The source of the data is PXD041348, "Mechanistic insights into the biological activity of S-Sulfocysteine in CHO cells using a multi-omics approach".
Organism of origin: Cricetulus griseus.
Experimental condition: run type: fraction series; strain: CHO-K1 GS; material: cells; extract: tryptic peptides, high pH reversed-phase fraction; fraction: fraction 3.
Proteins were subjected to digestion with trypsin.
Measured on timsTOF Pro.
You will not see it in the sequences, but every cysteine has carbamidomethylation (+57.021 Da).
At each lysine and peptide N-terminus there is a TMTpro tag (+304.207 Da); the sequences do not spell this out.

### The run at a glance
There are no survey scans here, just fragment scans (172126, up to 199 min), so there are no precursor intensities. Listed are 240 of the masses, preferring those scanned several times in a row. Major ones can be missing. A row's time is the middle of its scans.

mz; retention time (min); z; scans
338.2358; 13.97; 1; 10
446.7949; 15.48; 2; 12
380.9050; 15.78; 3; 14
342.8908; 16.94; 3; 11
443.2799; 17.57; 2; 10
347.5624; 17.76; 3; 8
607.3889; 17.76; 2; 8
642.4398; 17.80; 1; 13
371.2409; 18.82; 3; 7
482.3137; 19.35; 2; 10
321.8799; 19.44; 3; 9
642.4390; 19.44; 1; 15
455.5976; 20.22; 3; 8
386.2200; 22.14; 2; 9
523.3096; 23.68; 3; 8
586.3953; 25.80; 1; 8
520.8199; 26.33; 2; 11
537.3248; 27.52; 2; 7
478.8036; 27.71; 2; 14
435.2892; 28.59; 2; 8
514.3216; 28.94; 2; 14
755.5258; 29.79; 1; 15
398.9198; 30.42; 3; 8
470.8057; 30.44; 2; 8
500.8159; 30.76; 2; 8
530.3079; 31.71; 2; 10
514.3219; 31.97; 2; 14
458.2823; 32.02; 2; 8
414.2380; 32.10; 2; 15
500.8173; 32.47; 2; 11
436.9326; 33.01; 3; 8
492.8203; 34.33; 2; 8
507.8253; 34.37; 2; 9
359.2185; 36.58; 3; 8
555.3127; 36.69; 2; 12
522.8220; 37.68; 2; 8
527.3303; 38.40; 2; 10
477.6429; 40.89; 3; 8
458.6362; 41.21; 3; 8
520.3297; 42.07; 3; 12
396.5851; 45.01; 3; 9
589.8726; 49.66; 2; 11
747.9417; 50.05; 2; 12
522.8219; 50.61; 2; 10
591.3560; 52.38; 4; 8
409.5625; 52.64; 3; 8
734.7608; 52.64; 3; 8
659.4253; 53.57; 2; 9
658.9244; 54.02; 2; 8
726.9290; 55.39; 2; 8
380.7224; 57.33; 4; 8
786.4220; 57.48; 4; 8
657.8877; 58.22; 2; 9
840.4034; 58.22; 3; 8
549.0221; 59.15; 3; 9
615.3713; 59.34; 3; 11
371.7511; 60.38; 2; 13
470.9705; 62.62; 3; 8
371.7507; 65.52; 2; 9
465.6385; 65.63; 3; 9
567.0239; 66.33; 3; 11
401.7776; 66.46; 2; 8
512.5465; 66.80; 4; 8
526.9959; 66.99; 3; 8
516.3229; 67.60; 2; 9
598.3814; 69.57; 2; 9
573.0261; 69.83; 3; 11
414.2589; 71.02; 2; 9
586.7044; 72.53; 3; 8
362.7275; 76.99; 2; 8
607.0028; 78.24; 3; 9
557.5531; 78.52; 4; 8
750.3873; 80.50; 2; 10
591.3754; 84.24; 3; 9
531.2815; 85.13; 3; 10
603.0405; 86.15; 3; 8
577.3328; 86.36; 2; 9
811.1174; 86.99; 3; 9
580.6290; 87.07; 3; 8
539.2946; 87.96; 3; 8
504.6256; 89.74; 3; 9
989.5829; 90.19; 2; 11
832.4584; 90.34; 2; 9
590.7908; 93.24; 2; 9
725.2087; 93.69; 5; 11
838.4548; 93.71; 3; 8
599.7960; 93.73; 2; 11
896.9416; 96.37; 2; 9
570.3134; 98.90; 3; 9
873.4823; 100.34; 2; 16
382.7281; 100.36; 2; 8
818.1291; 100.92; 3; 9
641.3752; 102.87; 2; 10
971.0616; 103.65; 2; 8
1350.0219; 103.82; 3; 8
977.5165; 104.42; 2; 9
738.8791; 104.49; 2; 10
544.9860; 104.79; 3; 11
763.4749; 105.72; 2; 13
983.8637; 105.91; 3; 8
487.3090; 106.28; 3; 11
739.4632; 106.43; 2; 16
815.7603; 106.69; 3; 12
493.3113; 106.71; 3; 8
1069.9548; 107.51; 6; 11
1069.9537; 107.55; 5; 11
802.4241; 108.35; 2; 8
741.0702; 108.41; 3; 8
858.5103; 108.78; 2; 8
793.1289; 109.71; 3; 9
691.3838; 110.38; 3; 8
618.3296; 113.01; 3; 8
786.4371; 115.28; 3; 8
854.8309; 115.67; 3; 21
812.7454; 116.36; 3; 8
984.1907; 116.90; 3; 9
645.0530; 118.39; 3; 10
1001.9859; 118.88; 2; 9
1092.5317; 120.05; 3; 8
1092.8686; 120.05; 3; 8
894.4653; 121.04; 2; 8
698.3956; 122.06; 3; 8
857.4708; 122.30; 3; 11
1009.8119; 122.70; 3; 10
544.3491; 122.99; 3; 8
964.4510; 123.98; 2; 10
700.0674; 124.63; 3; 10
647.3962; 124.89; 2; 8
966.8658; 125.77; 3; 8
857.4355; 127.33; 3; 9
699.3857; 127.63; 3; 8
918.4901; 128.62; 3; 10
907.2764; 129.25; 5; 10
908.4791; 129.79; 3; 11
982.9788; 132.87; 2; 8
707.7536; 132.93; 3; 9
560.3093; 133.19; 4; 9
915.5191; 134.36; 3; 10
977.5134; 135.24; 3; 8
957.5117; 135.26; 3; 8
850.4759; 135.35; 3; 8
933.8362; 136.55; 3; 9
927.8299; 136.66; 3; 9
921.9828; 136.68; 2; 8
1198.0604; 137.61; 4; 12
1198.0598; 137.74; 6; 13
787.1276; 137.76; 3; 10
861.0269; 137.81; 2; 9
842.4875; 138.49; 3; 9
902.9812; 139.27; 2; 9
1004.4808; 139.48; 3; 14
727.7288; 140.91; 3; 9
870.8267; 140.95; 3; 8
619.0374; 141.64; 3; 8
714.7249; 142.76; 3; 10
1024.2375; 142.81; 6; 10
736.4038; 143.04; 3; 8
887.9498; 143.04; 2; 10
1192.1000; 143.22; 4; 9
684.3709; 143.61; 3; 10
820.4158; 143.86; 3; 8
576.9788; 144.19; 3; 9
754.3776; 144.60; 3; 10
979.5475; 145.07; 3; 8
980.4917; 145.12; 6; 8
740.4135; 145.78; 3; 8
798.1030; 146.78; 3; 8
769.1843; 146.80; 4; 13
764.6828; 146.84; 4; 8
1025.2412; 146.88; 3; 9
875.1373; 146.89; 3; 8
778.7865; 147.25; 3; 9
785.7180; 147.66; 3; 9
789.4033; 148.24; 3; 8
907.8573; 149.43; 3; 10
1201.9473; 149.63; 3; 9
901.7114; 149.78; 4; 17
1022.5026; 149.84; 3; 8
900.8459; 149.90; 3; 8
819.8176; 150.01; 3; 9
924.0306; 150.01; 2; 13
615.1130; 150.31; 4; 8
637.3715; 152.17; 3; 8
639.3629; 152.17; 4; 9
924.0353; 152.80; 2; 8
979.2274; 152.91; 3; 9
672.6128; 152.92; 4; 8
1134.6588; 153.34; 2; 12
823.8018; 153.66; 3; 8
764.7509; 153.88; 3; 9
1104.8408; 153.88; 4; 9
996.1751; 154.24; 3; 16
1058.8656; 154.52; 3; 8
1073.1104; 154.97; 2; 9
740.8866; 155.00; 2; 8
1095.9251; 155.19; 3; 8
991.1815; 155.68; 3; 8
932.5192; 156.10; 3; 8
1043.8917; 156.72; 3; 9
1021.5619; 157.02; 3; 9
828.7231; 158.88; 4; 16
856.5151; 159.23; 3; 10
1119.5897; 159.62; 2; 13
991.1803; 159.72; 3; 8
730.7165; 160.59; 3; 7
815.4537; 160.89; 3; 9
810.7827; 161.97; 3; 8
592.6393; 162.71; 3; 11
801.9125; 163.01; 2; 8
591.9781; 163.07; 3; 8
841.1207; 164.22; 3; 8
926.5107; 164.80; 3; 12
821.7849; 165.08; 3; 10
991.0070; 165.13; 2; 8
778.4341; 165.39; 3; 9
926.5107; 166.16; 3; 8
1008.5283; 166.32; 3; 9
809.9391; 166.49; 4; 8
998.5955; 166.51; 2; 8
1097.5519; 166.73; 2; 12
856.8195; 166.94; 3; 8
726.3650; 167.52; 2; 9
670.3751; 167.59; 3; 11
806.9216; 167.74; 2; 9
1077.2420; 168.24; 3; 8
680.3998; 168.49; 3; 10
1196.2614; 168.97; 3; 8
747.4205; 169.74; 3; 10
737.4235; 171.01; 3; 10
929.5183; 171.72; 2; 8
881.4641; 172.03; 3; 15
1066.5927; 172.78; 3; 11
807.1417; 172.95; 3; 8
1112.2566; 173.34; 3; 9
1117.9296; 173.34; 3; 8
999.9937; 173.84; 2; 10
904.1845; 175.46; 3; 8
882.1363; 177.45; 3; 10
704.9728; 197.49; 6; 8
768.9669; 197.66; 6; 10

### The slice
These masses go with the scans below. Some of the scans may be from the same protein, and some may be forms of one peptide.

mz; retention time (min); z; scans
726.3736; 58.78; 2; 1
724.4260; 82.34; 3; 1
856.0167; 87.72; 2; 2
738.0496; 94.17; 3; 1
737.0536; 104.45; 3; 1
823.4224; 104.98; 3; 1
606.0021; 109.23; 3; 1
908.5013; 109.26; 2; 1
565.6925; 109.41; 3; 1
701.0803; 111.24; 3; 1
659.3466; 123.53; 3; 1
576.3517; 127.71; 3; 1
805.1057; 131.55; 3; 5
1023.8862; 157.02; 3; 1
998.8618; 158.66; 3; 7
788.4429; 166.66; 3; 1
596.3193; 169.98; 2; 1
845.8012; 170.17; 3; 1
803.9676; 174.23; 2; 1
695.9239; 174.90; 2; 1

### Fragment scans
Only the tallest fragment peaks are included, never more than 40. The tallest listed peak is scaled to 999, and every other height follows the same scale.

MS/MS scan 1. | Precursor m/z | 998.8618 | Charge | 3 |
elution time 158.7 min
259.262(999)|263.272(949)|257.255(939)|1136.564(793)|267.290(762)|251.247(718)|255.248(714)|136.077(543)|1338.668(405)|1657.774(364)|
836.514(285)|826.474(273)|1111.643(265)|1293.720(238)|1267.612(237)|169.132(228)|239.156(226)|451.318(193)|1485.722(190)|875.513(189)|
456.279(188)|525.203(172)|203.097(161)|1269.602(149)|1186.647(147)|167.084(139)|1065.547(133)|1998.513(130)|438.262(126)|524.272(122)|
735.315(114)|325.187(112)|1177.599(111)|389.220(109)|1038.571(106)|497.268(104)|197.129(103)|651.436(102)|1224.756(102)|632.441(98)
Fragment matches:
- 451.32: y1 +K
- 651.44: y3 +SL
- 836.51: y5 +GQ
- 1111.64: y7 +FQ
- 1065.55: b7
- 1136.56: b8 +A
- 1267.61: b9 +M
- 1338.67: b10 +A
- 1485.72: b11 +F
- 1657.77: b13 +DG
- 389.22: internal IFQ
Ranking:
  SVDETTQAMAFDGIIFQGQSLK	0.90

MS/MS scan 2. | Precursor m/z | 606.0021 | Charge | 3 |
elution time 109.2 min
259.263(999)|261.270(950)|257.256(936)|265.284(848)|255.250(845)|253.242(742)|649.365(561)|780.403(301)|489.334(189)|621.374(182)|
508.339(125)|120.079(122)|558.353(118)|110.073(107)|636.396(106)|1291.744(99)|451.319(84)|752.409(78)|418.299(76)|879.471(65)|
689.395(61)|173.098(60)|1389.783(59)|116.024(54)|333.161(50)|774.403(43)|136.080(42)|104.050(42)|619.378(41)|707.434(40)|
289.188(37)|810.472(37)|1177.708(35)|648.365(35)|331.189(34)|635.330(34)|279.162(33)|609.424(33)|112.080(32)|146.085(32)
Fragment matches:
- 451.32: y1 +K
- 508.34: y2 +G
- 636.40: y3 +Q
- 707.43: y4 +A
- 418.30: b1 +L
- 489.33: b2 +A
- 649.37: b3 +C
- 780.40: b4 +M
- 879.47: b5 +V
- 621.37: a3
- 752.41: a4
Ranking:
  LACMVETAQGK	0.99

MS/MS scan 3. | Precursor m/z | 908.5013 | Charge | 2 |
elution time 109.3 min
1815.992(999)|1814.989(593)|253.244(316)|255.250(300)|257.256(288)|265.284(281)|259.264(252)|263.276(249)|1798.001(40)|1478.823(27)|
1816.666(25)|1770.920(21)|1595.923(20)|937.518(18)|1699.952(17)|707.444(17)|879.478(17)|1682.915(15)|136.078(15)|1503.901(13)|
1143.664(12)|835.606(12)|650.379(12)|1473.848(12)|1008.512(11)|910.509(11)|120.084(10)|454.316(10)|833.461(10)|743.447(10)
Fragment matches:
- 707.44: y4
- 937.52: y6 +ET
- 879.48: b5
- 1008.51: b6 +E
- 1815.99: p
Ranking:
  LACMVETAQGK	0.90

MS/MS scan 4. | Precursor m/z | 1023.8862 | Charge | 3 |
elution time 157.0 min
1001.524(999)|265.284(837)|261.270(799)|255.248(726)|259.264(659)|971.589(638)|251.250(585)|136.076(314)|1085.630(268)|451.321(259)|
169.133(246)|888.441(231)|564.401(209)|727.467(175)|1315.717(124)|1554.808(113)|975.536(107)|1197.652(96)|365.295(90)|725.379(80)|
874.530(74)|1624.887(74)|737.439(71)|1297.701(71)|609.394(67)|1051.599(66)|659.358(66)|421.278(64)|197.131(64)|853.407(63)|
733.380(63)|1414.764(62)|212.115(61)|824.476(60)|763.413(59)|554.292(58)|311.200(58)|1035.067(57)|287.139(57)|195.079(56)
Fragment matches:
- 451.32: y1 +K
- 564.40: y2 +L
- 727.47: y3 +Y
- 874.53: y4 +F
- 971.59: y5 +P
- 1085.63: y6 +N
- 1035.07: y16^2
- 725.38: b3 +YQE
- 888.44: b4 +Y
- 1001.52: b5 +I
- 1197.65: b7 +PV
- 1554.81: b11
- 554.29: internal PVQTGA
- 136.08: imm Y
Ranking:
  YQEYIPVQTGASTELNPFYLK	0.99

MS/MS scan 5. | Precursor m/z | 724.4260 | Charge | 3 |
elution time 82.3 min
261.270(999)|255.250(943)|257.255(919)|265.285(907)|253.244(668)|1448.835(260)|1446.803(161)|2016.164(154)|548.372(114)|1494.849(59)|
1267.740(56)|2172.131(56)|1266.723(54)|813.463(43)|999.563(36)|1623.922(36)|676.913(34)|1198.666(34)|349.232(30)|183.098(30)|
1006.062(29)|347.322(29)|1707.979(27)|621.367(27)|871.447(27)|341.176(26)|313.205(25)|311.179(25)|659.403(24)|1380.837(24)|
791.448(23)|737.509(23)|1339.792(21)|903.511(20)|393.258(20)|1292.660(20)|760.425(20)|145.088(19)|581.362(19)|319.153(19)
Fragment matches:
- 548.37: y2 +PK
- 791.45: y4 +NE
- 737.51: b1 +K
- 1267.74: b6
- 1380.84: b7 +L
- 1494.85: b8 +N
- 1623.92: b9 +E
- 659.40: y3-H2O
Ranking:
  KIGACELNEPK	0.90

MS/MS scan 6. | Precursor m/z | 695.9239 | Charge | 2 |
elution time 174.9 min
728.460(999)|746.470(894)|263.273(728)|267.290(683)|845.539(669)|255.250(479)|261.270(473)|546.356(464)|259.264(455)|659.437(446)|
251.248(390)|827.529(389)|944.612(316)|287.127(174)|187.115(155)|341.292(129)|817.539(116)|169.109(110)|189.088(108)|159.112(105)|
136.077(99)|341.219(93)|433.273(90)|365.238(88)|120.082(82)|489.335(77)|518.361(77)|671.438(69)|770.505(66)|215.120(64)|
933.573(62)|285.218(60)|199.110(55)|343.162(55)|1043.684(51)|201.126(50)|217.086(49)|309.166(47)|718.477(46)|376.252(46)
Fragment matches:
- 376.25: b1 +A
- 433.27: b2 +G
- 546.36: b3 +L
- 659.44: b4 +L
- 746.47: b5 +S
- 845.54: b6 +V
- 944.61: b7 +V
- 1043.68: b8 +V
- 728.46: b5-H2O
- 827.53: b6-H2O
- 518.36: a3
- 718.48: a5
Ranking:
  AGLLSVVVDTL	0.99

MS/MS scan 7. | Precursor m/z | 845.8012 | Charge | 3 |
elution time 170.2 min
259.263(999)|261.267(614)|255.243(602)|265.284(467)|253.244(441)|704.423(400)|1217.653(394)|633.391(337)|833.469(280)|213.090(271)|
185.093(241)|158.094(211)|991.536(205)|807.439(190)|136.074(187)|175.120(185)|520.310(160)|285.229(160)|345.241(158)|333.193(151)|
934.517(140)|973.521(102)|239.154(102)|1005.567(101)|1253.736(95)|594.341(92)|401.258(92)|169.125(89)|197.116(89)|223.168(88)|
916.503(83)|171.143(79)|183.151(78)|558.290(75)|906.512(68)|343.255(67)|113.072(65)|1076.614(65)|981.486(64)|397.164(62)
Fragment matches:
- 175.12: y1 +R
- 333.19: y3 +TG
- 807.44: y7
- 906.51: y8 +V
- 1005.57: y9 +V
- 1217.65: y11 +PD
- 916.50: y17^2
- 520.31: b2 +TN
- 633.39: b3 +I
- 704.42: b4 +A
- 833.47: b5 +E
- 934.52: b6 +T
- 991.54: b7 +G
- 158.09: y1-NH3
- 973.52: b7-H2O
- 558.29: internal PDVVF
Ranking:
  TNIAETGITIPDVVFVIDTGR	0.99

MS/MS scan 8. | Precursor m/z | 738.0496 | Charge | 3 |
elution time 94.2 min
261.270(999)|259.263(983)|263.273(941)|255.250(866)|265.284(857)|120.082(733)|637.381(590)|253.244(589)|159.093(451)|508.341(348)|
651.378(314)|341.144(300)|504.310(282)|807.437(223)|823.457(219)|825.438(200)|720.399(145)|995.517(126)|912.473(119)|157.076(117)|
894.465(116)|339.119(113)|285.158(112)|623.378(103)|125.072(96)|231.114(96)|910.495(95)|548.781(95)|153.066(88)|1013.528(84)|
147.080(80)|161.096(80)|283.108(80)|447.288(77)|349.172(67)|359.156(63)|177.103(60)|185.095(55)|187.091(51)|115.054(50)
Fragment matches:
- 508.34: y2 +GK
- 637.38: y3 +E
- 823.46: y4 +W
- 910.50: y5 +S
- 447.29: b2 +AA
- 504.31: b3 +G
- 651.38: b4 +F
- 825.44: b6 +SS
- 912.47: b7 +S
- 1013.53: b8 +T
- 720.40: b5-H2O
- 807.44: b6-H2O
- 894.47: b7-H2O
- 995.52: b8-H2O
- 120.08: imm F
- 159.09: imm W
Ranking:
  AAGFSSSTTSTSWEGK	0.99

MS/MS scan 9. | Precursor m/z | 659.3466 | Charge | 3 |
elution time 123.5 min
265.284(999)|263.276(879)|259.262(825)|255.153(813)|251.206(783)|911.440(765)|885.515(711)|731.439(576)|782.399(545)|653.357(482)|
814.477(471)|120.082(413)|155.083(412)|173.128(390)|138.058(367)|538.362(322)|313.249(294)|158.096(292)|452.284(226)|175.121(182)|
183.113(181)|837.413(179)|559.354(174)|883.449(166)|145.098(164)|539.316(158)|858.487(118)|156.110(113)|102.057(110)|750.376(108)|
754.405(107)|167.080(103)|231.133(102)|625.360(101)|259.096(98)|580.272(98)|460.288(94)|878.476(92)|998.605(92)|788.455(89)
Fragment matches:
- 538.36: y2 +SK
- 580.27: b2 +CD
- 750.38: b4 +LG
- 837.41: b5 +S
- 653.36: p-H2O^3
- 120.08: imm F
Ranking:
  CDLGSPEDFLSK	0.65
  TSQSEETRVWHRR	0.05
  other	0.30
More than one peptide fits the precursor and some of the fragments.
Probably co-isolated: FSNEEIAM(+15.99)ATVTALR (3+, m/z 658.35): y1 175.12, y4 460.29, b2 539.32, y5 559.35, y7 731.44, b4 782.40, y8 878.48, b5 911.44

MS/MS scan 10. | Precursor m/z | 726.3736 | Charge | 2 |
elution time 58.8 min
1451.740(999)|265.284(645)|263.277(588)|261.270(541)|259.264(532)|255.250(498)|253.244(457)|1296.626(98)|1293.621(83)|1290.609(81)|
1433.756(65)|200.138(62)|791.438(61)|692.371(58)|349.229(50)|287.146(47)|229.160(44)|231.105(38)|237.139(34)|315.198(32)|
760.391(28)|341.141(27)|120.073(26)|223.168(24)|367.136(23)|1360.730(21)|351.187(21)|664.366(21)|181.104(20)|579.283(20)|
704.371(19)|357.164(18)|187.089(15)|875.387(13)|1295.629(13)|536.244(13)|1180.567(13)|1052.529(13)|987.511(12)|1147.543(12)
Fragment matches:
- 760.39: y6
- 987.51: y8 +NI
- 579.28: b2 +CN
- 692.37: b3 +I
- 791.44: b4 +V
- 1052.53: b6 +CT
- 1180.57: b7 +Q
- 664.37: a3
- 1451.74: p
Ranking:
  CNIVCTQPR	0.90

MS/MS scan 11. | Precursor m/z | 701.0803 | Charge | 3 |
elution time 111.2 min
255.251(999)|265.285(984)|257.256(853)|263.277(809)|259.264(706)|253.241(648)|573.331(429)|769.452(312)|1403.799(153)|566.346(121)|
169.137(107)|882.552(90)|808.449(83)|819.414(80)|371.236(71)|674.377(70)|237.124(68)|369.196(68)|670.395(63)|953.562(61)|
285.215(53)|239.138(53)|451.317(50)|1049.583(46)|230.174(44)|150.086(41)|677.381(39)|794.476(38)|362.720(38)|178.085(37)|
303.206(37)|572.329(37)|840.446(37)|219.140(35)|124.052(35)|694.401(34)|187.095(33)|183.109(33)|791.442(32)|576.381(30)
Fragment matches:
- 451.32: y1 +K
- 566.35: y2 +D
- 694.40: y3 +Q
- 808.45: y4 +N
- 1049.58: y6 +QI
- 573.33: b3 +PGN
- 670.40: b4 +P
- 769.45: b5 +V
- 882.55: b6 +L
- 953.56: b7 +A
- 677.38: y3-NH3
Ranking:
  PGNPVLAVQINQDK	0.99

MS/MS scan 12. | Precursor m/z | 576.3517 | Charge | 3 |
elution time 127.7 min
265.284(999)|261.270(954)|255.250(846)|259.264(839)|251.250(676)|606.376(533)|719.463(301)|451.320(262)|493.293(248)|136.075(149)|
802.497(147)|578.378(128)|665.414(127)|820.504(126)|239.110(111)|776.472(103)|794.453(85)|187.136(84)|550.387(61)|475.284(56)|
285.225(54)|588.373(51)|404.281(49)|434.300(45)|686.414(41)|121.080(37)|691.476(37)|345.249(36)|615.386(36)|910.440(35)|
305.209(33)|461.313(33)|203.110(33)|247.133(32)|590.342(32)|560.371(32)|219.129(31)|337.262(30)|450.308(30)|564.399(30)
Fragment matches:
- 451.32: y1 +K
- 550.39: y2 +V
- 665.41: y3 +D
- 794.45: y4 +E
- 493.29: b2 +TS
- 606.38: b3 +L
- 719.46: b4 +L
- 820.50: b5 +T
- 475.28: b2-H2O
- 588.37: b3-H2O
- 802.50: b5-H2O
- 578.38: a3
Ranking:
  TSLLTLEDVK	0.99

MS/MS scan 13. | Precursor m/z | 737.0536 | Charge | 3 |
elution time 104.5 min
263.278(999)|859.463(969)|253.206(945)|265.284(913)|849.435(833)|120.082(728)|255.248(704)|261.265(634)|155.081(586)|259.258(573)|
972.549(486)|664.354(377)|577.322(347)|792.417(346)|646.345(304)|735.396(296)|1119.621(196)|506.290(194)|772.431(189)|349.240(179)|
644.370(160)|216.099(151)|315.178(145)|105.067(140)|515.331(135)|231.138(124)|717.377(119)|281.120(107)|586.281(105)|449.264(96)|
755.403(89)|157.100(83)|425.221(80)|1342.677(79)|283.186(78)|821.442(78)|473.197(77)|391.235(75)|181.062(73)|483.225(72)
Fragment matches:
- 515.33: y4
- 644.37: y5 +E
- 772.43: y6 +Q
- 859.46: y7 +S
- 972.55: y8 +I
- 1119.62: y9 +F
- 449.26: b2 +GS
- 506.29: b3 +G
- 577.32: b4 +A
- 664.35: b5 +S
- 735.40: b6 +A
- 792.42: b7 +G
- 849.44: b8 +G
- 755.40: y6-NH3
- 646.35: b5-H2O
- 717.38: b6-H2O
- 821.44: a8
- 155.08: internal GP
- 216.10: internal SQ
- 473.20: internal SQEQ
- 120.08: imm F
Ranking:
  GSGASAGGPGSFISQEQLVR	0.99

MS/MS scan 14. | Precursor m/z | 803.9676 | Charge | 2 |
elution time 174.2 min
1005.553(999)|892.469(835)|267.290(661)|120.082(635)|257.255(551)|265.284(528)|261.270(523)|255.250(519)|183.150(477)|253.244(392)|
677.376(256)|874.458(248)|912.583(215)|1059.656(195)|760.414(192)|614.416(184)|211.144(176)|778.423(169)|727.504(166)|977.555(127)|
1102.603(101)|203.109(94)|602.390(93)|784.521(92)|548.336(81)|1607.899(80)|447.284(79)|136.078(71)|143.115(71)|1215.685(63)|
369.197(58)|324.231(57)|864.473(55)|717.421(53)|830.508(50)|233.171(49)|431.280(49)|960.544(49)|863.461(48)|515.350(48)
Fragment matches:
- 602.39: y5
- 447.28: b2 +AA
- 548.34: b3 +T
- 677.38: b4 +E
- 778.42: b5 +T
- 892.47: b6 +N
- 1005.55: b7 +L
- 1102.60: b8 +P
- 1215.69: b9 +L
- 760.41: b5-H2O
- 874.46: b6-H2O
- 864.47: a6
- 977.56: a7
- 120.08: imm F
Ranking:
  AATETNLPLLFL	0.99

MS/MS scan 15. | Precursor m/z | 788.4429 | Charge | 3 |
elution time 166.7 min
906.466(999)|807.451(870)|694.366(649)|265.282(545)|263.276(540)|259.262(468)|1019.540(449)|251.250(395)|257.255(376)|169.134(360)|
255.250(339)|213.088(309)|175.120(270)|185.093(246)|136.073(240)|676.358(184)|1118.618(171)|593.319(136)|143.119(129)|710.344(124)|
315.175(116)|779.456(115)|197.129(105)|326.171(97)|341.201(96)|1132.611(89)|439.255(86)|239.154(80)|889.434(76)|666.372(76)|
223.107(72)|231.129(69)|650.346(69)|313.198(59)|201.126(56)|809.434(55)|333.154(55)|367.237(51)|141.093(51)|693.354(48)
Fragment matches:
- 175.12: y1 +R
- 710.34: y6
- 906.47: y8 +PV
- 1118.62: y10 +VI
- 593.32: b3 +SSN
- 694.37: b4 +T
- 807.45: b5 +I
- 1019.54: b7 +PD
- 1132.61: b8 +I
- 889.43: y8-NH3
- 676.36: b4-H2O
- 666.37: a4
- 779.46: a5
- 169.13: internal PV-CO
- 185.09: internal PD-CO
- 197.13: internal PV
- 213.09: internal PD
- 326.17: internal IPD
- 439.26: internal IPDI
- 136.07: imm Y
Ranking:
  SSNTIPDILVIPVGISYDR	0.99

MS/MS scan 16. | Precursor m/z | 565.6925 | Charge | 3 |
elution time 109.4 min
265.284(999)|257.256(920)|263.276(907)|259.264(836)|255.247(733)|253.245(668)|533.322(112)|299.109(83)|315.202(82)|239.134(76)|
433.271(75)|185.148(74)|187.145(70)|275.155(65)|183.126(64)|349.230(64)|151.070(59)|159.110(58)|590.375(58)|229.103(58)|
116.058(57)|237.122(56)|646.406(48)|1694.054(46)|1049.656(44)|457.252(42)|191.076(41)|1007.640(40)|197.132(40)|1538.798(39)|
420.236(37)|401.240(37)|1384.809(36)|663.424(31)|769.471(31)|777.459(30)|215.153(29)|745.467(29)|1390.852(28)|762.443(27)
Fragment matches:
- 1049.66: y6
- 420.24: b1 +D
- 533.32: b2 +L
- 646.41: b3 +I
- 745.47: b4 +V
Ranking:
  DLIVETLKR	0.80
  other	0.20

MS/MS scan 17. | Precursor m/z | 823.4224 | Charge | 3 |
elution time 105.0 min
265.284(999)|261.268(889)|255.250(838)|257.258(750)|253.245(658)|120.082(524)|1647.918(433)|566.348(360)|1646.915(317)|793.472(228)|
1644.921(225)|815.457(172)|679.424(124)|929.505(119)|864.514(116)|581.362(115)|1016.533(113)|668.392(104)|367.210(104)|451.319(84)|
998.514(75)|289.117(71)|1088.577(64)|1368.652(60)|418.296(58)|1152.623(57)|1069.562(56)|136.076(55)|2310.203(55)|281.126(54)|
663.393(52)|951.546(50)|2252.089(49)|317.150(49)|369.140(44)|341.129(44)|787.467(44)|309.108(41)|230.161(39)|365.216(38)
Fragment matches:
- 451.32: y1 +K
- 566.35: y2 +D
- 679.42: y3 +L
- 793.47: y4 +N
- 864.51: y5 +A
- 951.55: y6 +S
- 1152.62: y9 +SGG
- 418.30: b1 +I
- 581.36: b2 +Y
- 668.39: b3 +S
- 815.46: b4 +F
- 929.51: b5 +N
- 1016.53: b6 +S
- 998.51: b6-H2O
- 1069.56: b7-H2O
- 787.47: a4
- 120.08: imm F
- 136.08: imm Y
Ranking:
  IYSFNSANDSGGSANLDK	0.99

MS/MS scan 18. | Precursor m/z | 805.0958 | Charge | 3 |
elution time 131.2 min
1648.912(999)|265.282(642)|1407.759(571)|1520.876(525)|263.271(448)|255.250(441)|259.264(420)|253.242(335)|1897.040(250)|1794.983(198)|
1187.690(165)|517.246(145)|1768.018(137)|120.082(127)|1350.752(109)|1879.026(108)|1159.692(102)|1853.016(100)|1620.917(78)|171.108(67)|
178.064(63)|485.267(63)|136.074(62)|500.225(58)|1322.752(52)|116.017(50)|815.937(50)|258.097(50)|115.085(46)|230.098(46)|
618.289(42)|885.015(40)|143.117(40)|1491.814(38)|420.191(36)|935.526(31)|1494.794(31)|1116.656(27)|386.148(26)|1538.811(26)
Fragment matches: no assignments
Ranking: no reliable match

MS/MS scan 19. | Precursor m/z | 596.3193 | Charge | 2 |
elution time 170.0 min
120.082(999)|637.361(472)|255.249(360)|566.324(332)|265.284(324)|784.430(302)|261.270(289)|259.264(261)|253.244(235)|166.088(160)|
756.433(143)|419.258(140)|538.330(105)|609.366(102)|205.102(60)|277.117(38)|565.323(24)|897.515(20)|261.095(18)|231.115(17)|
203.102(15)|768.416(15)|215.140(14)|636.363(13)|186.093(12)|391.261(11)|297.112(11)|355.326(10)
Fragment matches:
- 166.09: y1 +F
- 419.26: b1 +N
- 566.32: b2 +F
- 637.36: b3 +A
- 784.43: b4 +F
- 897.52: b5 +L
- 277.12: y2-H2O
- 391.26: a1
- 538.33: a2
- 609.37: a3
- 756.43: a4
- 120.08: imm F
Ranking:
  NFAFLEF	0.99

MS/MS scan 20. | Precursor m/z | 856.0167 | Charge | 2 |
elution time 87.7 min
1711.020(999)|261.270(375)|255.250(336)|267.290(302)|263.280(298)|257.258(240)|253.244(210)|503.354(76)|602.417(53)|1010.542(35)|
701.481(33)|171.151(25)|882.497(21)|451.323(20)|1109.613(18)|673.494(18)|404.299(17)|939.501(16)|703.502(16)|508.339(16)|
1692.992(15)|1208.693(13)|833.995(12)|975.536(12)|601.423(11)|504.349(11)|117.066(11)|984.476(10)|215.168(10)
Fragment matches:
- 451.32: y1 +K
- 508.34: y2 +G
- 882.50: y6
- 939.50: y7 +G
- 1010.54: y8 +A
- 1109.61: y9 +V
- 1208.69: y10 +V
- 503.35: b2 +VV
- 602.42: b3 +V
- 701.48: b4 +V
- 673.49: a4
- 1711.02: p
Ranking:
  VVVVAGETGSGK	0.90

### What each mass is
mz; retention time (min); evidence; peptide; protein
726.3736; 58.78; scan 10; CNIVCTQPR; DHX29
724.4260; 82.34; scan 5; KIGACELNEPK; DHX29
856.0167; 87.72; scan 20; VVVVAGETGSGK; DHX29
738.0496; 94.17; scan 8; AAGFSSSTTSTSWEGK; DHX29
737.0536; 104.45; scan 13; GSGASAGGPGSFISQEQLVR; Glycerol-3-phosphate acyltransferase 1, mitochondrial (G3IAR7)
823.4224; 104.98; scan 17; IYSFNSANDSGGSANLDK; DHX29
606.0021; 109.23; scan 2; LACMVETAQGK; DHX29
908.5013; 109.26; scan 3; LACMVETAQGK; DHX29
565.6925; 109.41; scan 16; DLIVETLKR (uncertain); DHX29, if the peptide is right
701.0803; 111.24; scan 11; PGNPVLAVQINQDK; U2af2
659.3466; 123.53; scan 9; CDLGSPEDFLSK (uncertain); DHX29, if the peptide is right
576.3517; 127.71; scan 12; TSLLTLEDVK; DHX29
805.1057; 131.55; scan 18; no label; -
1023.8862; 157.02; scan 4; YQEYIPVQTGASTELNPFYLK; DHX29
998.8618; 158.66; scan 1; SVDETTQAMAFDGIIFQGQSLK; U2af2
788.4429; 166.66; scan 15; SSNTIPDILVIPVGISYDR; Glycerol-3-phosphate acyltransferase 1, mitochondrial (G3IAR7)
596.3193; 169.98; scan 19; NFAFLEF; U2af2
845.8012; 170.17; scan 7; TNIAETGITIPDVVFVIDTGR; DHX29
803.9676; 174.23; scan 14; AATETNLPLLFL; Glycerol-3-phosphate acyltransferase 1, mitochondrial (G3IAR7)
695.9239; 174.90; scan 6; AGLLSVVVDTL; Glycerol-3-phosphate acyltransferase 1, mitochondrial (G3IAR7)

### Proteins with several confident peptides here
- Scans 1, 11 and 19: 3 peptides of Splicing factor U2AF subunit (U2af2, A0A8C2QCT9). These scans cover residues 182-202 and 204-225 of its 475 residues.
- Scans 2, 3, 4, 5, 7, 8, 10, 12, 17 and 20: 9 peptides of ATP-dependent RNA helicase DHX29 (DHX29, A0A061IH80). These scans cover residues 63-80, 589-600, 622-630, 807-827, 929-949, 1054-1064, 1168-1177, 1186-1201 and 1242-1252 of its 1405 residues. Scans 9 and 16 may belong here too.
- Scans 6, 13, 14 and 15: 4 peptides of Glycerol-3-phosphate acyltransferase 1, mitochondrial (I79_020697, G3IAR7). These scans cover residues 357-368, 470-499 and 776-795 of its 980 residues.